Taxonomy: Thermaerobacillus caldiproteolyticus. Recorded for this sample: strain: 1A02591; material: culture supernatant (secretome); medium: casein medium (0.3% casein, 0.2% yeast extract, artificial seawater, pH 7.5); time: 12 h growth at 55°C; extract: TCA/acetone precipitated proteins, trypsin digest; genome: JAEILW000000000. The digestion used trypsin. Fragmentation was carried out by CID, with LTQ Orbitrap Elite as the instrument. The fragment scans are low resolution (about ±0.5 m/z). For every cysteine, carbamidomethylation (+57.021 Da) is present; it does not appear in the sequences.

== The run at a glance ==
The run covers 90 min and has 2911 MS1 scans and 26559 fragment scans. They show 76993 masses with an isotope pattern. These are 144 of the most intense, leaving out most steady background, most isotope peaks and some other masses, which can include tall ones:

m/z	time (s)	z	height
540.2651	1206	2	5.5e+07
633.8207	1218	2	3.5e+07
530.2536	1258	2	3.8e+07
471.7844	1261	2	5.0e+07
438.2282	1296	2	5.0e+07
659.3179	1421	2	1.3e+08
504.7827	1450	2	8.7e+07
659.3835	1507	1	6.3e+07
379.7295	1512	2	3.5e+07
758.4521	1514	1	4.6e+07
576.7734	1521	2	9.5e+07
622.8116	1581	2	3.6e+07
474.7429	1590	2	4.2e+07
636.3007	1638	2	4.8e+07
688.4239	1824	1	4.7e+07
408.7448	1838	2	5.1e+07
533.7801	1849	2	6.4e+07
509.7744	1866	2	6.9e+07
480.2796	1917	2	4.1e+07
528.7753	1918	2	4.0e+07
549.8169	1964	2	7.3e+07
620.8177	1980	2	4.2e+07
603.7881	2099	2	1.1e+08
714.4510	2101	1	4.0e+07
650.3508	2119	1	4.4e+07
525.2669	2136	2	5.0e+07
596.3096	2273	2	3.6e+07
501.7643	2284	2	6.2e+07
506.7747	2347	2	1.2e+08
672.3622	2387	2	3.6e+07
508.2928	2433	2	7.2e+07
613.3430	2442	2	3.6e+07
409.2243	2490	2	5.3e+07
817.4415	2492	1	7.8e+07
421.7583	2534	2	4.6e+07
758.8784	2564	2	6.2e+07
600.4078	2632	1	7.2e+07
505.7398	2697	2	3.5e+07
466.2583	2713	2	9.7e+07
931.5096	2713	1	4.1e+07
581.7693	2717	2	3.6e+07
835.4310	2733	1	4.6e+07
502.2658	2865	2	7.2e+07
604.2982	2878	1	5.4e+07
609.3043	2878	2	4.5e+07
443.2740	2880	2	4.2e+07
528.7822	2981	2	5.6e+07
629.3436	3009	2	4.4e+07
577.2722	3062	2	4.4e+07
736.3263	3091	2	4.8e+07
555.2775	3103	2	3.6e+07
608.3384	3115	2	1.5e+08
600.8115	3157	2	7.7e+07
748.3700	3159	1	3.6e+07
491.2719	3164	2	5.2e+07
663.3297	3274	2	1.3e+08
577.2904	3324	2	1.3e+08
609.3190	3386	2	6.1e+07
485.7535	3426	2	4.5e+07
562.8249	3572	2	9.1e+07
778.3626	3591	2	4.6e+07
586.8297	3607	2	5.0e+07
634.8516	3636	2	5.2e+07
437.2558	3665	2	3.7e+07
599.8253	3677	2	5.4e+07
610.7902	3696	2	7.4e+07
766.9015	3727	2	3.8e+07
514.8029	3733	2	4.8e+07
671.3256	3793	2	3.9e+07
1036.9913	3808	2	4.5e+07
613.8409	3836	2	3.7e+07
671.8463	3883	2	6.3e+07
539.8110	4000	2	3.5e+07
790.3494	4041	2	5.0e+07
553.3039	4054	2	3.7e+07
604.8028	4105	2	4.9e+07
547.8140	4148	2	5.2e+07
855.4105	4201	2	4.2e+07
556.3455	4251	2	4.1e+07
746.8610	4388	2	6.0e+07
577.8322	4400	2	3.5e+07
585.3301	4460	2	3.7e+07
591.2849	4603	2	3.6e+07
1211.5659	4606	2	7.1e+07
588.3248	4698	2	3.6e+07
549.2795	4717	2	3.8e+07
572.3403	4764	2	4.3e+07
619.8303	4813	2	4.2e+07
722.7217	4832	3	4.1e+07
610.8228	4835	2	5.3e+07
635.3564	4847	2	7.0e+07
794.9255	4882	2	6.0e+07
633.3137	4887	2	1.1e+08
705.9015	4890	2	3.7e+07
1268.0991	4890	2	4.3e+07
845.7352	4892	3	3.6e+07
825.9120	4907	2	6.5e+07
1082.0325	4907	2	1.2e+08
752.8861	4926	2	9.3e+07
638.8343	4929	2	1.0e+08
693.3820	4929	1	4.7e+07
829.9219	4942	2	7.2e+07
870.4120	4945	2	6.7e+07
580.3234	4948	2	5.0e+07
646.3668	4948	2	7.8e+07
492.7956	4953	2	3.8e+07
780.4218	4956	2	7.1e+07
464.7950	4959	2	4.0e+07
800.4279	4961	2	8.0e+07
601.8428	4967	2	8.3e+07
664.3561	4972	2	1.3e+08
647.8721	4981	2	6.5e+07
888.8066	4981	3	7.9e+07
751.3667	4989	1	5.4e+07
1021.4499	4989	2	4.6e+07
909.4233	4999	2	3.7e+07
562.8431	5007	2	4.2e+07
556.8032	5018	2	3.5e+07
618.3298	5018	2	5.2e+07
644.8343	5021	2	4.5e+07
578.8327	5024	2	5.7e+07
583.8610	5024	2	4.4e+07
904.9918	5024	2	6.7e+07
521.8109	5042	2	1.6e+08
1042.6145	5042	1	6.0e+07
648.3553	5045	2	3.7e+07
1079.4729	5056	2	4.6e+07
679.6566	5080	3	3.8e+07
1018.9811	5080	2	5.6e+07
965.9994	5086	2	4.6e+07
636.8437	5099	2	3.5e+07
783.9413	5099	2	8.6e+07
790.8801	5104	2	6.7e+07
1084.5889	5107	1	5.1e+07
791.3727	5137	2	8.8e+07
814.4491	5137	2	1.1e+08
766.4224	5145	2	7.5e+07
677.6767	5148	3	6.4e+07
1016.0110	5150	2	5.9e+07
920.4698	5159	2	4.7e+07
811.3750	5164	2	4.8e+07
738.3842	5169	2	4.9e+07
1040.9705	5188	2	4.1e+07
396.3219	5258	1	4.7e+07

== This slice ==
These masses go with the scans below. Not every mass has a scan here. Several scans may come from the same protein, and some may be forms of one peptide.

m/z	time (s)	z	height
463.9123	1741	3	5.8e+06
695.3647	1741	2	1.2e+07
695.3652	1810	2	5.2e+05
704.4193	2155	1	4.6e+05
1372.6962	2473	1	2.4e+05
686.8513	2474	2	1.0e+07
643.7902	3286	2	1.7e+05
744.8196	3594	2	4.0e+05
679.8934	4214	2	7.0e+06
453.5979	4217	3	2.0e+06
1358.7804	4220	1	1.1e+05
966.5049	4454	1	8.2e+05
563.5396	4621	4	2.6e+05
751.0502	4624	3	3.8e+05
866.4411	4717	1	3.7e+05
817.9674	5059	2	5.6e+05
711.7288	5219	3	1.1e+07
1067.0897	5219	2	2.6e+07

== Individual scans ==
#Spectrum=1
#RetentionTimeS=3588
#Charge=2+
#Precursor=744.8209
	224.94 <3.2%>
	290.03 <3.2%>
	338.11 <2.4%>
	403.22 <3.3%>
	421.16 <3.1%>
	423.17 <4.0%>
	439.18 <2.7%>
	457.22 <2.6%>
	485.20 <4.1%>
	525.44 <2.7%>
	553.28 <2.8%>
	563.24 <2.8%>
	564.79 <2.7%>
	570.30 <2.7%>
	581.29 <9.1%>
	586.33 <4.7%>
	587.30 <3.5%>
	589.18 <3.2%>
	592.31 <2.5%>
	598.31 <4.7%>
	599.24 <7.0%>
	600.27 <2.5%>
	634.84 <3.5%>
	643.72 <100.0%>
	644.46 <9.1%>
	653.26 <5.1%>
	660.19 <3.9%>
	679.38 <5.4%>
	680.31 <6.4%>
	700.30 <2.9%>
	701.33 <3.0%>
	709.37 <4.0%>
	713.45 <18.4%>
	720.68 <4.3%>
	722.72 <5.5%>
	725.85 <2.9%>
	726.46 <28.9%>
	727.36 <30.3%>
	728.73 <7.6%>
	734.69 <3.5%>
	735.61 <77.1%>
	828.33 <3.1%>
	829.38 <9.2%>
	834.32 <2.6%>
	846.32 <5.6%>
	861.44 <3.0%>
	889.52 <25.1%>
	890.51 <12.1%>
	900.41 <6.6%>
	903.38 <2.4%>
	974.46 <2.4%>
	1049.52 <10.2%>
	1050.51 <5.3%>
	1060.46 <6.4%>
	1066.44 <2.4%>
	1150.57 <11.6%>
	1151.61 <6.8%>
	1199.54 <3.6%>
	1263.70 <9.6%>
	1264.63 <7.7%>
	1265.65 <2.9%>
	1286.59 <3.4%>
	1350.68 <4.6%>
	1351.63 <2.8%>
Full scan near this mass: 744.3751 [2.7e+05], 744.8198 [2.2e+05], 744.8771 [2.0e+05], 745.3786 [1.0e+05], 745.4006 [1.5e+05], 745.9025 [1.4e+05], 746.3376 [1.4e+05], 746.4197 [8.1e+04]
Shortlist:
#1 SDPECASVGYFEK - almost certain, 99%
Interpreted peaks:
m/z 423.17: y3
m/z 586.33: y4
m/z 589.18: b5
m/z 643.72: y11++
m/z 660.19: b6
m/z 701.33: y12++
m/z 735.61: parent-H2O++
m/z 828.33: b8-H2O
m/z 829.38: y7
m/z 846.32: b8
m/z 900.41: y8
m/z 903.38: b9
m/z 1060.46: y9
m/z 1066.44: b10
m/z 1286.59: y11

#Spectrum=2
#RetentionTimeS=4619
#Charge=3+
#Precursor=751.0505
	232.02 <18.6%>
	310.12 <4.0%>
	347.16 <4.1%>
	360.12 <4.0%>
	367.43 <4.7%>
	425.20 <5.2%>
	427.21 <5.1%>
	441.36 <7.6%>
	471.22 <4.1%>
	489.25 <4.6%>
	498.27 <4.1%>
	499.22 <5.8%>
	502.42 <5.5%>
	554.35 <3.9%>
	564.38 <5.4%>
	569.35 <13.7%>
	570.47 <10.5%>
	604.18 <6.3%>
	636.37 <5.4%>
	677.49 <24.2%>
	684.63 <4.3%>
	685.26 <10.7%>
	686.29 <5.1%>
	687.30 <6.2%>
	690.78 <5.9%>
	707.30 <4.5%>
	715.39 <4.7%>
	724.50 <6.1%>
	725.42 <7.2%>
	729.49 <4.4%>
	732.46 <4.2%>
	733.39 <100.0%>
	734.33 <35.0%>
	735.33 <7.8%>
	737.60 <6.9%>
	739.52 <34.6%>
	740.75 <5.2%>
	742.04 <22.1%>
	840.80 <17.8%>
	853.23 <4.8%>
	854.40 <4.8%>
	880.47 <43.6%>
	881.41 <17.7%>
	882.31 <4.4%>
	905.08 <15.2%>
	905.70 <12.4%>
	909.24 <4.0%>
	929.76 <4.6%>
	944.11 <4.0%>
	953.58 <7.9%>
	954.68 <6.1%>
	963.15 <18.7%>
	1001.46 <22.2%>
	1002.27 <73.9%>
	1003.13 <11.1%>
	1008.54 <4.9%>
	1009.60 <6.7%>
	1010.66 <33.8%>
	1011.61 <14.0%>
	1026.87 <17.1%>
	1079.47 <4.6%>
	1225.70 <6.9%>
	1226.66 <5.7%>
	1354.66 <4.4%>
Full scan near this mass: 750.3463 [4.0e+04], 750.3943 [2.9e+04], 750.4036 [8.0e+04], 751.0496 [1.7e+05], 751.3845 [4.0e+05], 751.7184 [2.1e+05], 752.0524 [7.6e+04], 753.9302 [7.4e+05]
Shortlist:
#1 QAKDEGIEVTTAKFPFAAN[Deamidated]GR - almost certain, 99%
Interpreted peaks:
m/z 232.02: y2
m/z 310.12: b3-H2O
m/z 347.16: y3
m/z 425.20: b4-H2O
m/z 471.22: y5-H2O
m/z 489.25: y5
m/z 636.37: y6
m/z 677.49: b13-H2O++
m/z 690.78: y13++
m/z 715.39: y7-H2O
m/z 733.39: y7
m/z 734.33: y7 isotope
m/z 742.04: b7
m/z 840.80: y16++
m/z 854.40: b8-NH3
m/z 880.47: y8
m/z 881.41: y8 isotope
m/z 905.08: y17++
m/z 1001.46: b19-H2O++
m/z 1008.54: y9
m/z 1010.66: b19++
m/z 1026.87: y19++
m/z 1079.47: y10
m/z 1354.66: b13-NH3

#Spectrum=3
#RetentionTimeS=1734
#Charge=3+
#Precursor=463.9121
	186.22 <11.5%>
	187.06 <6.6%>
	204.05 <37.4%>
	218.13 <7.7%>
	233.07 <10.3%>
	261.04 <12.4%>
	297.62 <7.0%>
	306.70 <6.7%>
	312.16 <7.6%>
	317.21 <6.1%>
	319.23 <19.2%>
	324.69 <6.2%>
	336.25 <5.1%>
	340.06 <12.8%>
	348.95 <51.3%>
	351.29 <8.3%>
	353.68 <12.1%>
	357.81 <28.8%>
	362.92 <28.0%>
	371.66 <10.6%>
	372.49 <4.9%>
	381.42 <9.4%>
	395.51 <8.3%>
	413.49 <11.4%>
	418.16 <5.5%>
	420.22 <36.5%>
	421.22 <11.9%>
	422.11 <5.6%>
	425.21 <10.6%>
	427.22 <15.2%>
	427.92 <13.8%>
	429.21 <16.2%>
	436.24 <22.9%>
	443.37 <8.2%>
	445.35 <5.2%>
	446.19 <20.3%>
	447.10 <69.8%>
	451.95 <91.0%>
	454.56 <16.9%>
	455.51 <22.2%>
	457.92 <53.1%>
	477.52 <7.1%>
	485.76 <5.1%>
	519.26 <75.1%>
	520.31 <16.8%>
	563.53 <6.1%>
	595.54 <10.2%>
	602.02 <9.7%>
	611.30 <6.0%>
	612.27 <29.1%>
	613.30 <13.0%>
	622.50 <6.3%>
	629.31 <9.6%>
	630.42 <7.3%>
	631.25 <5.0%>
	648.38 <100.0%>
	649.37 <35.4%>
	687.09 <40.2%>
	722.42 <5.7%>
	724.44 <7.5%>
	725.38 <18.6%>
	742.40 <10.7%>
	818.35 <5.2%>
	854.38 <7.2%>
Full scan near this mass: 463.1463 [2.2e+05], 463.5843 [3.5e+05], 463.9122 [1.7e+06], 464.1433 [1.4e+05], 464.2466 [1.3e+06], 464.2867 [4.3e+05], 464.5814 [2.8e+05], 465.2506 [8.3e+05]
Shortlist:
#1 QAKDEGIEVTTAK - almost certain, 99%
Interpreted peaks:
m/z 218.13: y2
m/z 319.23: y3
m/z 324.69: y6++
m/z 362.92: b7-H2O++
m/z 371.66: b7++
m/z 381.42: y7++
m/z 420.22: y4
m/z 421.22: y4 isotope
m/z 425.21: b4-H2O
m/z 427.22: b8-H2O++
m/z 436.24: b8++
m/z 443.37: b4
m/z 457.92: parent-H2O+++
m/z 485.76: b9++
m/z 519.26: y5
m/z 520.31: y5 isotope
m/z 611.30: b6-H2O
m/z 629.31: b6
m/z 648.38: y6
m/z 649.37: y6 isotope
m/z 724.44: b7-H2O
m/z 742.40: b7
m/z 818.35: y8
m/z 854.38: b8-NH3

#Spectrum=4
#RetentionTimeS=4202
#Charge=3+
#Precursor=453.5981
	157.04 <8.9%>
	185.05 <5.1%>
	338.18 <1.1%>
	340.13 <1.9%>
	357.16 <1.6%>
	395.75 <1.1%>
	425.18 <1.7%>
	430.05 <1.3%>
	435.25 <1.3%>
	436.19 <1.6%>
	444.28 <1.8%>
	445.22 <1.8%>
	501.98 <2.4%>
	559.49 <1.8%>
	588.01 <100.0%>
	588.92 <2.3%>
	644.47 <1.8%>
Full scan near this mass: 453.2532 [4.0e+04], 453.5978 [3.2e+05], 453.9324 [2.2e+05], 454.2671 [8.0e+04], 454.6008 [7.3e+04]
Shortlist:
#1 AIGDIVAGPPLAHK - highly likely, 90%
Interpreted peaks:
m/z 157.04: a2
m/z 185.05: b2
m/z 501.98: y10++
m/z 588.01: y12++

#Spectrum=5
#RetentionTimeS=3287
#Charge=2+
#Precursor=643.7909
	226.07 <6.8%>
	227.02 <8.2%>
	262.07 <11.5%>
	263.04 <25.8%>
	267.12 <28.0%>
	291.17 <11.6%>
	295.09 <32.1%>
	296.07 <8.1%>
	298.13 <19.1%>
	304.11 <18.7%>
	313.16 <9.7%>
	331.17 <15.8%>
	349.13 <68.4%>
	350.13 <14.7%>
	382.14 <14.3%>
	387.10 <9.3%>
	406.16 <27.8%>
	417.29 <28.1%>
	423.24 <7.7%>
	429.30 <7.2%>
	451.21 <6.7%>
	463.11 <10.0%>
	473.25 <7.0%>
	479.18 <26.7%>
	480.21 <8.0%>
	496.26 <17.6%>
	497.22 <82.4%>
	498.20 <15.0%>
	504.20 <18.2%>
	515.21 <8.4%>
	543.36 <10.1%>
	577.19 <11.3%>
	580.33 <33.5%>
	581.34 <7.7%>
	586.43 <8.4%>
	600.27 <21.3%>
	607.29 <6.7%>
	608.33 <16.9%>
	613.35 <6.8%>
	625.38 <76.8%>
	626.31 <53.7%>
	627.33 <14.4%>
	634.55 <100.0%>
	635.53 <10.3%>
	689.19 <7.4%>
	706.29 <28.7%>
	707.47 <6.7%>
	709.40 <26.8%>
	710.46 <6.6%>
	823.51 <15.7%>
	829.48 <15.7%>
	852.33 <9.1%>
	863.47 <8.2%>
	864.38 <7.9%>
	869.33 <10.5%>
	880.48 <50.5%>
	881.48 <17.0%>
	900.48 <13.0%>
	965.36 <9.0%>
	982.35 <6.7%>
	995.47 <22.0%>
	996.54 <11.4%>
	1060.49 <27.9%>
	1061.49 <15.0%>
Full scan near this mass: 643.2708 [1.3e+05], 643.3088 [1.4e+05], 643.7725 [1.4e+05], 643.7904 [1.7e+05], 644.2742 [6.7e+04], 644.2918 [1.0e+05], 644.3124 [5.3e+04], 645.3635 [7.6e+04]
Relative to scan 1, the neutral mass is about 202.06 Da lighter. Recurring here: scan 1's y3, y4, y7, y8 and y9. Moved by the same mass: that scan's b5 to 387.10 (b3 here).
Shortlist:
#1 PECASVGYFEK - highly likely, 95%
Interpreted peaks:
m/z 227.02: b2
m/z 387.10: b3
m/z 406.16: y3-NH3 or y7-H2O++
m/z 423.24: y3
m/z 586.43: y4
m/z 634.55: parent-H2O++
m/z 829.48: y7
m/z 900.48: y8
m/z 1060.49: y9
m/z 1061.49: y9 isotope

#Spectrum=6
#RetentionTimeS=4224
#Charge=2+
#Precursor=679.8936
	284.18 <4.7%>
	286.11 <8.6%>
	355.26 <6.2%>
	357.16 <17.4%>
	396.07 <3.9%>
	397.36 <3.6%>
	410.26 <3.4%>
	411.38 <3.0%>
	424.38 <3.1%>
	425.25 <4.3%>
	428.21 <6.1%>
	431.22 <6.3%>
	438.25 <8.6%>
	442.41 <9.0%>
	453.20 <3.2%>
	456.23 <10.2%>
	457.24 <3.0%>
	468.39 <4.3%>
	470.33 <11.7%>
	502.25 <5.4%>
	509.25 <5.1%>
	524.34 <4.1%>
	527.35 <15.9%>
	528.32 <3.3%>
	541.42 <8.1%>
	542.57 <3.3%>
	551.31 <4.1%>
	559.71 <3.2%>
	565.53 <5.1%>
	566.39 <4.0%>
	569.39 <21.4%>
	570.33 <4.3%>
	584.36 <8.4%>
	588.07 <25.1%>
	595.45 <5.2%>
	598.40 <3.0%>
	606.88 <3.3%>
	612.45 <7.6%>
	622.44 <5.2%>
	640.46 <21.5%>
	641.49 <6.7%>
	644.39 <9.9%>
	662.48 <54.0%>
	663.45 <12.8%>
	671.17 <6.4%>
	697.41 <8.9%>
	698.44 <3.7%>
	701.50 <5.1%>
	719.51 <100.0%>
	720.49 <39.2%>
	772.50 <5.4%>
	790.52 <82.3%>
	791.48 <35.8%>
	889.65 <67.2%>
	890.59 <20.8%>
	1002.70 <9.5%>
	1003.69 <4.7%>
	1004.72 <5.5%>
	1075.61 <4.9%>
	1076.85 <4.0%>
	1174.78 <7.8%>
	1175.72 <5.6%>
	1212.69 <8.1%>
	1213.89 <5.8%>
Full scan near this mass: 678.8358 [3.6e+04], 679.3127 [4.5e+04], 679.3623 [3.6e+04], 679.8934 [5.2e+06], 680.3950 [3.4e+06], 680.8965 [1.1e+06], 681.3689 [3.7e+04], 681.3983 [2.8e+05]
Shortlist:
#1 AIGDIVAGPPLAHK - almost certain, 99%
Interpreted peaks:
m/z 284.18: y2
m/z 355.26: y3
m/z 357.16: b4
m/z 442.41: a5
m/z 468.39: y4
m/z 470.33: b5
m/z 541.42: a6
m/z 551.31: b6-H2O
m/z 565.53: y5
m/z 569.39: b6
m/z 570.33: b6 isotope
m/z 588.07: y12++
m/z 612.45: a7
m/z 622.44: b7-H2O
m/z 640.46: b7
m/z 641.49: b7 isotope
m/z 644.39: y6-H2O or y13++
m/z 662.48: y6
m/z 663.45: y6 isotope
m/z 697.41: b8
m/z 698.44: b8 isotope
m/z 701.50: y7-H2O
m/z 719.51: y7
m/z 720.49: y7 isotope
m/z 772.50: y8-H2O
m/z 790.52: y8
m/z 791.48: y8 isotope
m/z 889.65: y9
m/z 890.59: y9 isotope
m/z 1002.70: y10
m/z 1003.69: y10 isotope
m/z 1004.72: b11
m/z 1075.61: b12
m/z 1174.78: y12
m/z 1175.72: y12 isotope
m/z 1212.69: b13
m/z 1213.89: b13 isotope

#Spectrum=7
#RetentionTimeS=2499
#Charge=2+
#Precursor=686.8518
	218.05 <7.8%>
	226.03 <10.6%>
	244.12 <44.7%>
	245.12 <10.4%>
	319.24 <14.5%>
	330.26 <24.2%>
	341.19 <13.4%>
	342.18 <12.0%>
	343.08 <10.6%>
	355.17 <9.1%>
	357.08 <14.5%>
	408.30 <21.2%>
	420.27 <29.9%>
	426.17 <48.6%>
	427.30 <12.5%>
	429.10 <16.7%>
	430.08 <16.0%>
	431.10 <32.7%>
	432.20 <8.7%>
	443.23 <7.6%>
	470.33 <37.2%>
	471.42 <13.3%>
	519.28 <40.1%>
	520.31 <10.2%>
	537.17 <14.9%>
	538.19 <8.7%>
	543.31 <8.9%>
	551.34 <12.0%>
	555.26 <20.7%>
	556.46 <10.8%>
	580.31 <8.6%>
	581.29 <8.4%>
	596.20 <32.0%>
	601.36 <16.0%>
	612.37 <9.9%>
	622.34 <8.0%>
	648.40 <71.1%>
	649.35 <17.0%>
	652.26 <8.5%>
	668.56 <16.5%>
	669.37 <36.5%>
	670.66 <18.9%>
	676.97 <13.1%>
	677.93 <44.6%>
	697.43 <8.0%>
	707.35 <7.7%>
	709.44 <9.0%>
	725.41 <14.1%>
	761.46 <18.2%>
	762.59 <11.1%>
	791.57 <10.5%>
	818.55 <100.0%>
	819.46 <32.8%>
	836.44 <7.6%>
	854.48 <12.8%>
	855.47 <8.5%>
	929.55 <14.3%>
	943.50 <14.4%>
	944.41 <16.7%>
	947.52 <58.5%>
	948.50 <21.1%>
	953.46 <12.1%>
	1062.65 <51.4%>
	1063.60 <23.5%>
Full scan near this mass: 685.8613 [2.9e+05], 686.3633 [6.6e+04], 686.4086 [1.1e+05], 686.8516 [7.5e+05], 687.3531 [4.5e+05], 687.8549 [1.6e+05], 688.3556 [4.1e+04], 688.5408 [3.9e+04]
Against scan 3, this peptide measures about 17.03 Da lighter. Recurring here: scan 3's y2, y3, y4, y5, y6 and y8. Moved by the same mass: that scan's b4 to 426.17, b6 to 612.37, b7 to 725.41.
Shortlist:
#1 [Gln->pyro-Glu]-QAKDEGIEVTTAK - almost certain, 99%
Interpreted peaks:
m/z 218.05: y2
m/z 319.24: y3
m/z 408.30: b4-H2O
m/z 420.27: y4
m/z 426.17: b4
m/z 427.30: b4 isotope
m/z 519.28: y5
m/z 520.31: y5 isotope
m/z 537.17: b5-H2O
m/z 555.26: b5
m/z 596.20: y11++
m/z 612.37: b6
m/z 648.40: y6
m/z 649.35: y6 isotope
m/z 677.93: parent-H2O++
m/z 697.43: a7
m/z 707.35: b7-H2O
m/z 725.41: b7
m/z 761.46: y7
m/z 762.59: y7 isotope
m/z 818.55: y8
m/z 819.46: y8 isotope
m/z 836.44: b8-H2O
m/z 854.48: b8
m/z 855.47: b8 isotope
m/z 929.55: y9-H2O
m/z 947.52: y9
m/z 948.50: y9 isotope
m/z 953.46: b9
m/z 1062.65: y10
m/z 1063.60: y10 isotope

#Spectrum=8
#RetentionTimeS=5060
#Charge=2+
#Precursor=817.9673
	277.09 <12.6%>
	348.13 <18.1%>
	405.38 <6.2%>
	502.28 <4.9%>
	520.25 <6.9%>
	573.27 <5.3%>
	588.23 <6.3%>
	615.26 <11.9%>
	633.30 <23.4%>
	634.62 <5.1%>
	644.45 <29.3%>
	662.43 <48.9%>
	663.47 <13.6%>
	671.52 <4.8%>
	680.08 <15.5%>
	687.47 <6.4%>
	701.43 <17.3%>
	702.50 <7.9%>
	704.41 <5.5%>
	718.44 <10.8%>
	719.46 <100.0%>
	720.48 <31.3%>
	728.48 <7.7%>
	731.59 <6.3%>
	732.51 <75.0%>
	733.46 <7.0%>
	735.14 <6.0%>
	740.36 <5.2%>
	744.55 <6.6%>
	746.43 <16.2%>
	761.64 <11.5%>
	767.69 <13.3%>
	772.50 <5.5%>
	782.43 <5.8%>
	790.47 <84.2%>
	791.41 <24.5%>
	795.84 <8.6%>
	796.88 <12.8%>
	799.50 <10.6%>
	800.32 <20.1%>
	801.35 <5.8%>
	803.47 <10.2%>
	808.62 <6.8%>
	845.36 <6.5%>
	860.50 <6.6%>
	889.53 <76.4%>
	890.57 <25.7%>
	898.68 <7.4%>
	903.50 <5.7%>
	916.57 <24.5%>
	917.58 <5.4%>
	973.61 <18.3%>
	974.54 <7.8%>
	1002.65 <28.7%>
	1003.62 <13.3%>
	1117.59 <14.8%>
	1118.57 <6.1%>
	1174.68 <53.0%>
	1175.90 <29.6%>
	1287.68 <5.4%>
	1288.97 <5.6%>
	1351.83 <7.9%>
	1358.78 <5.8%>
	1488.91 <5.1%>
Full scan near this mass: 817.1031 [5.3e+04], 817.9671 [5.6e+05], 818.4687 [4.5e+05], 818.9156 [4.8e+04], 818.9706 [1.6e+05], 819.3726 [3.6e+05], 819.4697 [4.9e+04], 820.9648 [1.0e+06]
Relative to scan 6, the neutral mass is about 276.15 Da heavier. The peaks in common include that scan's y6, y7, y8, y9, y10 and y12. Moved by the same mass: that scan's b4 to 633.30 (b6 here), b5 to 746.43 (b7 here), b6 to 845.36 (b8 here), b7 to 916.57 (b9 here), b8 to 973.61 (b10 here).
Shortlist:
#1 IYAIGDIVAGPPLAHK - almost certain, 99%
Interpreted peaks:
m/z 277.09: b2
m/z 348.13: b3
m/z 615.26: b6-H2O
m/z 633.30: b6
m/z 644.45: y6-H2O or y13++
m/z 662.43: y6
m/z 663.47: y6 isotope
m/z 680.08: y14++
m/z 701.43: y7-H2O
m/z 718.44: a7
m/z 719.46: y7
m/z 720.48: y7 isotope
m/z 728.48: b7-H2O
m/z 746.43: b7
m/z 761.64: y15++
m/z 772.50: y8-H2O
m/z 790.47: y8
m/z 791.41: y8 isotope
m/z 845.36: b8
m/z 889.53: y9
m/z 890.57: y9 isotope
m/z 916.57: b9
m/z 917.58: b9 isotope
m/z 973.61: b10
m/z 974.54: b10 isotope
m/z 1002.65: y10
m/z 1003.62: y10 isotope
m/z 1117.59: y11
m/z 1118.57: y11 isotope
m/z 1174.68: y12
m/z 1287.68: y13
m/z 1351.83: b14
m/z 1358.78: y14
m/z 1488.91: b15

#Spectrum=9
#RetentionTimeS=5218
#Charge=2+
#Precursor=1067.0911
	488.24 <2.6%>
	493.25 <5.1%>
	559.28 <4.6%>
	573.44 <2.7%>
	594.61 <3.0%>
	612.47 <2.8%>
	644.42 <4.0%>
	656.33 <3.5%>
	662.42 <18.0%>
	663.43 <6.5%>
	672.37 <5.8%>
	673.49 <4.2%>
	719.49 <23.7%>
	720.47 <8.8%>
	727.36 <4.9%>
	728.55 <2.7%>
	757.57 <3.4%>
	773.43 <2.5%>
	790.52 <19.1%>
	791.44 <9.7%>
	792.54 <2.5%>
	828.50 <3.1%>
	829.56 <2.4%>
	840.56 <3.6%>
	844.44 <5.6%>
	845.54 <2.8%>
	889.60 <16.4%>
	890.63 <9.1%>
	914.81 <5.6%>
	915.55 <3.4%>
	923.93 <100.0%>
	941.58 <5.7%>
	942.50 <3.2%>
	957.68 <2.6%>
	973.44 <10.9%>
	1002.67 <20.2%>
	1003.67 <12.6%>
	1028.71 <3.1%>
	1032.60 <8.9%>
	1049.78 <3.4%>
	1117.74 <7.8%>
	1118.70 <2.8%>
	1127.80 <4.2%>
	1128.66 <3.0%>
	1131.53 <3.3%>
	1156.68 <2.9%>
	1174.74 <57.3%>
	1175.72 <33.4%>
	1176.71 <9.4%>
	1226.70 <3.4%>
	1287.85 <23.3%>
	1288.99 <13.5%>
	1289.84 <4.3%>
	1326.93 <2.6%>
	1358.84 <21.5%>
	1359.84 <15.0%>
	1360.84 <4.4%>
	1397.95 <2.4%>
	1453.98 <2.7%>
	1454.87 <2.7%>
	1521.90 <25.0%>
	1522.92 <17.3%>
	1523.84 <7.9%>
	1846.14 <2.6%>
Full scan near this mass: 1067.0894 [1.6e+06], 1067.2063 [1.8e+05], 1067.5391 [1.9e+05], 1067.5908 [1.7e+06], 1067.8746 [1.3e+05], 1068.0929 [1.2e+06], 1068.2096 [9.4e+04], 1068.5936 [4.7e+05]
Relative to scan 8, this peptide measures about 498.25 Da heavier. Shared peaks include scan 8's y7, y8, y9, y10, y11, y12, y13 and y14. Moved by the same mass: scan 8's b6 to 1131.53 (b11 here).
Shortlist:
#1 TSVPNIYAIGDIVAGPPLAHK - almost certain, 99%
Interpreted peaks:
m/z 612.47: b6
m/z 662.42: y6
m/z 663.43: y6 isotope
m/z 719.49: y7
m/z 720.47: y7 isotope
m/z 757.57: b7-H2O
m/z 773.43: y8-NH3
m/z 790.52: y8
m/z 791.44: y8 isotope
m/z 828.50: b8-H2O
m/z 889.60: y9
m/z 890.63: y9 isotope
m/z 923.93: y18++
m/z 941.58: b9-H2O
m/z 973.44: y19++
m/z 1002.67: y10
m/z 1003.67: y10 isotope
m/z 1117.74: y11
m/z 1118.70: y11 isotope
m/z 1131.53: b11
m/z 1156.68: y12-H2O
m/z 1174.74: y12
m/z 1175.72: y12 isotope
m/z 1226.70: b12-H2O
m/z 1287.85: y13
m/z 1288.99: y13 isotope
m/z 1358.84: y14
m/z 1359.84: y14 isotope
m/z 1454.87: b15-NH3
m/z 1521.90: y15
m/z 1522.92: y15 isotope
m/z 1846.14: y18

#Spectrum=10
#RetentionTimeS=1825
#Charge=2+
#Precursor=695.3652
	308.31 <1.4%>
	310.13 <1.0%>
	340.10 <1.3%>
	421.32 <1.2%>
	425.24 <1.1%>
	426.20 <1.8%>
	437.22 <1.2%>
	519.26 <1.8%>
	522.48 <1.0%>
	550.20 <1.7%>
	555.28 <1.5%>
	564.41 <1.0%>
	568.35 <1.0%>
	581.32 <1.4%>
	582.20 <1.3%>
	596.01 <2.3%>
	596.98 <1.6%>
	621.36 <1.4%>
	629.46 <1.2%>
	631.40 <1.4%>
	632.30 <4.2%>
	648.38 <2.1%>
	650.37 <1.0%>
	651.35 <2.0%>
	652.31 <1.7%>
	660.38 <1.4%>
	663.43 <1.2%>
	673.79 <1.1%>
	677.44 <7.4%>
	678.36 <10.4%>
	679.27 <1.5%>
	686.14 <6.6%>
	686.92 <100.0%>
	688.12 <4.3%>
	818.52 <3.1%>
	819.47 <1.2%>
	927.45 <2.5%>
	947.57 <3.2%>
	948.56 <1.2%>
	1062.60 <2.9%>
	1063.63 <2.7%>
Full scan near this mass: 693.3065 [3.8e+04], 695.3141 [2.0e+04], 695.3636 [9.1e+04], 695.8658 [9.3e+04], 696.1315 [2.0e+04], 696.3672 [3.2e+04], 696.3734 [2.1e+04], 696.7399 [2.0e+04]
Against scan 7, this peptide measures about 17.03 Da heavier. The peaks in common include that scan's y6, y8, y9, y10 and y11++.
Shortlist:
#1 QAKDEGIEVTTAK - almost certain, 99%
Interpreted peaks:
m/z 596.01: y11++
m/z 648.38: y6
m/z 818.52: y8
m/z 819.47: y8 isotope
m/z 947.57: y9
m/z 948.56: y9 isotope
m/z 1062.60: y10

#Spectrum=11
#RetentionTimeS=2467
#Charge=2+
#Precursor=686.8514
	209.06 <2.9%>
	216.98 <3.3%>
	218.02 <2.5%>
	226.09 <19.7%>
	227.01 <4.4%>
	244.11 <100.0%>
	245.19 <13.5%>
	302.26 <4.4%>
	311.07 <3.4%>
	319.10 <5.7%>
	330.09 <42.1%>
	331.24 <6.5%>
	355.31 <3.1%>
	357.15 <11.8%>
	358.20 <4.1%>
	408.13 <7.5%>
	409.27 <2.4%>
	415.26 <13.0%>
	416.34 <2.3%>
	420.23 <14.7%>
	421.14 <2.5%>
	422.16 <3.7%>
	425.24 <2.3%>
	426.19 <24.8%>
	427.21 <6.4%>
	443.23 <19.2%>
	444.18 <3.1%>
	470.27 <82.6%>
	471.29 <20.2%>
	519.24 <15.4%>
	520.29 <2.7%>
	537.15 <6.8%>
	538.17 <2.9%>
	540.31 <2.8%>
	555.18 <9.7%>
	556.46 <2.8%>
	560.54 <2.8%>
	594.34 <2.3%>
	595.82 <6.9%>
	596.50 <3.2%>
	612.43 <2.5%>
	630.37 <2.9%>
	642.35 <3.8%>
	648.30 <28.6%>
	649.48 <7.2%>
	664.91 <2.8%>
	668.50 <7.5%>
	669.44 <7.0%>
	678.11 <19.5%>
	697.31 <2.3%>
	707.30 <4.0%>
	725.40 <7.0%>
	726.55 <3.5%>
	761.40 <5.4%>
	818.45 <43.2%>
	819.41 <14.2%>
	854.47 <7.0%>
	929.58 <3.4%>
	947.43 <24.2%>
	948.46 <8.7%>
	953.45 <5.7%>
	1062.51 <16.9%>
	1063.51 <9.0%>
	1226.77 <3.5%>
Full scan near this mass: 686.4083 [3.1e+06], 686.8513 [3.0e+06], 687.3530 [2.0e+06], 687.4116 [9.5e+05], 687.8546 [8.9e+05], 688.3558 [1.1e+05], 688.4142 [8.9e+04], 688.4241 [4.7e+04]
The same precursor as scan 7. Shared peaks include that scan's y4, y5, y6, y7, y8, y9, y10 and y11++.
Shortlist:
#1 [Gln->pyro-Glu]-QAKDEGIEVTTAK - almost certain, 99%
Interpreted peaks:
m/z 311.07: b3
m/z 319.10: y3
m/z 408.13: b4-H2O
m/z 420.23: y4
m/z 421.14: y4 isotope
m/z 426.19: b4
m/z 427.21: b4 isotope
m/z 519.24: y5
m/z 520.29: y5 isotope
m/z 537.15: b5-H2O
m/z 555.18: b5
m/z 594.34: b6-H2O
m/z 595.82: y11++
m/z 630.37: y6-H2O
m/z 648.30: y6
m/z 649.48: y6 isotope
m/z 678.11: parent-H2O++
m/z 697.31: a7
m/z 707.30: b7-H2O
m/z 725.40: b7
m/z 726.55: b7 isotope
m/z 761.40: y7
m/z 818.45: y8
m/z 819.41: y8 isotope
m/z 854.47: b8
m/z 947.43: y9
m/z 948.46: y9 isotope
m/z 953.45: b9
m/z 1062.51: y10
m/z 1063.51: y10 isotope

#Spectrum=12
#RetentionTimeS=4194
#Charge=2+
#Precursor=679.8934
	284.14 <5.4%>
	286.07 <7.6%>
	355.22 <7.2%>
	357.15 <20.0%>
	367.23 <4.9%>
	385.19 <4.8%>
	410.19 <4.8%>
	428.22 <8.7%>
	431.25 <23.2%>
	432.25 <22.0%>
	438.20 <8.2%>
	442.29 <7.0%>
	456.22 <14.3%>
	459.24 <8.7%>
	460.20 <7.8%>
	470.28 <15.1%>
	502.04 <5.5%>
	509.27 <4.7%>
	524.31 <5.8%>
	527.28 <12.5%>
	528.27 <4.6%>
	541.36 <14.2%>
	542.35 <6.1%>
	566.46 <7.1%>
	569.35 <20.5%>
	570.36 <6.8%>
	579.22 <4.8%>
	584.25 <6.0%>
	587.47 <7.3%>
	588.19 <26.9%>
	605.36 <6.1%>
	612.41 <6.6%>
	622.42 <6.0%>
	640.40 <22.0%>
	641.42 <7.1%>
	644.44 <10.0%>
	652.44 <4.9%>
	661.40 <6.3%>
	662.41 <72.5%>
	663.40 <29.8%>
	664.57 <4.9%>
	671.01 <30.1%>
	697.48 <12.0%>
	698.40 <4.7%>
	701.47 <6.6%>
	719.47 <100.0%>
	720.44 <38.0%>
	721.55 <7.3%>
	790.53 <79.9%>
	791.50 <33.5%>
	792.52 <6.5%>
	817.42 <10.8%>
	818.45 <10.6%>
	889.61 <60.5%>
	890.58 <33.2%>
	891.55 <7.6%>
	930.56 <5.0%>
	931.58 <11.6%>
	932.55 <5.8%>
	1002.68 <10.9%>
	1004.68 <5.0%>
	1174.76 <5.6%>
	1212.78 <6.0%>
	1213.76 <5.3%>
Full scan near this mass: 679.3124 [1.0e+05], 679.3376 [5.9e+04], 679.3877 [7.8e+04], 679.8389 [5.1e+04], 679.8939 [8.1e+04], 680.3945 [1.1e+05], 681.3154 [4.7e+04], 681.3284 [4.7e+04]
The same precursor as scan 6 and at about the same time. Shared peaks include scan 6's y3, y6, y7, y8, y9, y10, y12 and y12++.
Shortlist:
#1 AIGDIVAGPPLAHK - almost certain, 99%
Interpreted peaks:
m/z 284.14: y2
m/z 355.22: y3
m/z 357.15: b4
m/z 442.29: a5
m/z 470.28: b5
m/z 502.04: y10++
m/z 541.36: a6
m/z 569.35: b6
m/z 570.36: b6 isotope
m/z 588.19: y12++
m/z 612.41: a7
m/z 622.42: b7-H2O
m/z 640.40: b7
m/z 641.42: b7 isotope
m/z 644.44: y6-H2O or y13++
m/z 662.41: y6
m/z 663.40: y6 isotope
m/z 671.01: parent-H2O++
m/z 697.48: b8
m/z 698.40: b8 isotope
m/z 701.47: y7-H2O
m/z 719.47: y7
m/z 720.44: y7 isotope
m/z 790.53: y8
m/z 791.50: y8 isotope
m/z 889.61: y9
m/z 890.58: y9 isotope
m/z 891.55: b10
m/z 1002.68: y10
m/z 1004.68: b11
m/z 1174.76: y12
m/z 1212.78: b13
m/z 1213.76: b13 isotope

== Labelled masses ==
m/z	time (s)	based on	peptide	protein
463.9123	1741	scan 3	QAKDEGIEVTTAK	Dihydrolipoyl dehydrogenase (A0A7W0BXL3)
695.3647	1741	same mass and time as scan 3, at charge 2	QAKDEGIEVTTAK	Dihydrolipoyl dehydrogenase (A0A7W0BXL3)
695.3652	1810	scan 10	QAKDEGIEVTTAK	Dihydrolipoyl dehydrogenase (A0A7W0BXL3)
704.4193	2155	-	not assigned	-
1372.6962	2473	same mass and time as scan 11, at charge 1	[Gln->pyro-Glu]-QAKDEGIEVTTAK	Dihydrolipoyl dehydrogenase (A0A7W0BXL3)
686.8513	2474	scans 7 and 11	[Gln->pyro-Glu]-QAKDEGIEVTTAK	Dihydrolipoyl dehydrogenase (A0A7W0BXL3)
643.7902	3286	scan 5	PECASVGYFEK	Dihydrolipoyl dehydrogenase (A0A7W0BXL3)
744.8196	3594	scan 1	SDPECASVGYFEK	Dihydrolipoyl dehydrogenase (A0A7W0BXL3)
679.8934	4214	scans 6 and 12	AIGDIVAGPPLAHK	Dihydrolipoyl dehydrogenase (A0A7W0BXL3)
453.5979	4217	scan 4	AIGDIVAGPPLAHK	Dihydrolipoyl dehydrogenase (A0A7W0BXL3)
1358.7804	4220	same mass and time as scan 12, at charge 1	AIGDIVAGPPLAHK	Dihydrolipoyl dehydrogenase (A0A7W0BXL3)
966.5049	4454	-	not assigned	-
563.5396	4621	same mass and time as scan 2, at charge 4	QAKDEGIEVTTAKFPFAAN[Deamidated]GR	Dihydrolipoyl dehydrogenase (A0A7W0BXL3)
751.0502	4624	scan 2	QAKDEGIEVTTAKFPFAAN[Deamidated]GR	Dihydrolipoyl dehydrogenase (A0A7W0BXL3)
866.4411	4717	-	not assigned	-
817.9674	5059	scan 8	IYAIGDIVAGPPLAHK	Dihydrolipoyl dehydrogenase (A0A7W0BXL3)
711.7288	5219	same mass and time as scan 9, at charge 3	TSVPNIYAIGDIVAGPPLAHK	Dihydrolipoyl dehydrogenase (A0A7W0BXL3)
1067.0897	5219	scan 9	TSVPNIYAIGDIVAGPPLAHK	Dihydrolipoyl dehydrogenase (A0A7W0BXL3)

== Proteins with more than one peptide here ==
- Scans 1, 2, 3, 4, 5, 6, 7, 8, 9, 10, 11 and 12: 7 peptides of Dihydrolipoyl dehydrogenase (HNR31_000918, A0A7W0BXL3, Thermaerobacillus caldiproteolyticus). These scans cover residues 304-324 and 354-387 of its 469 residues.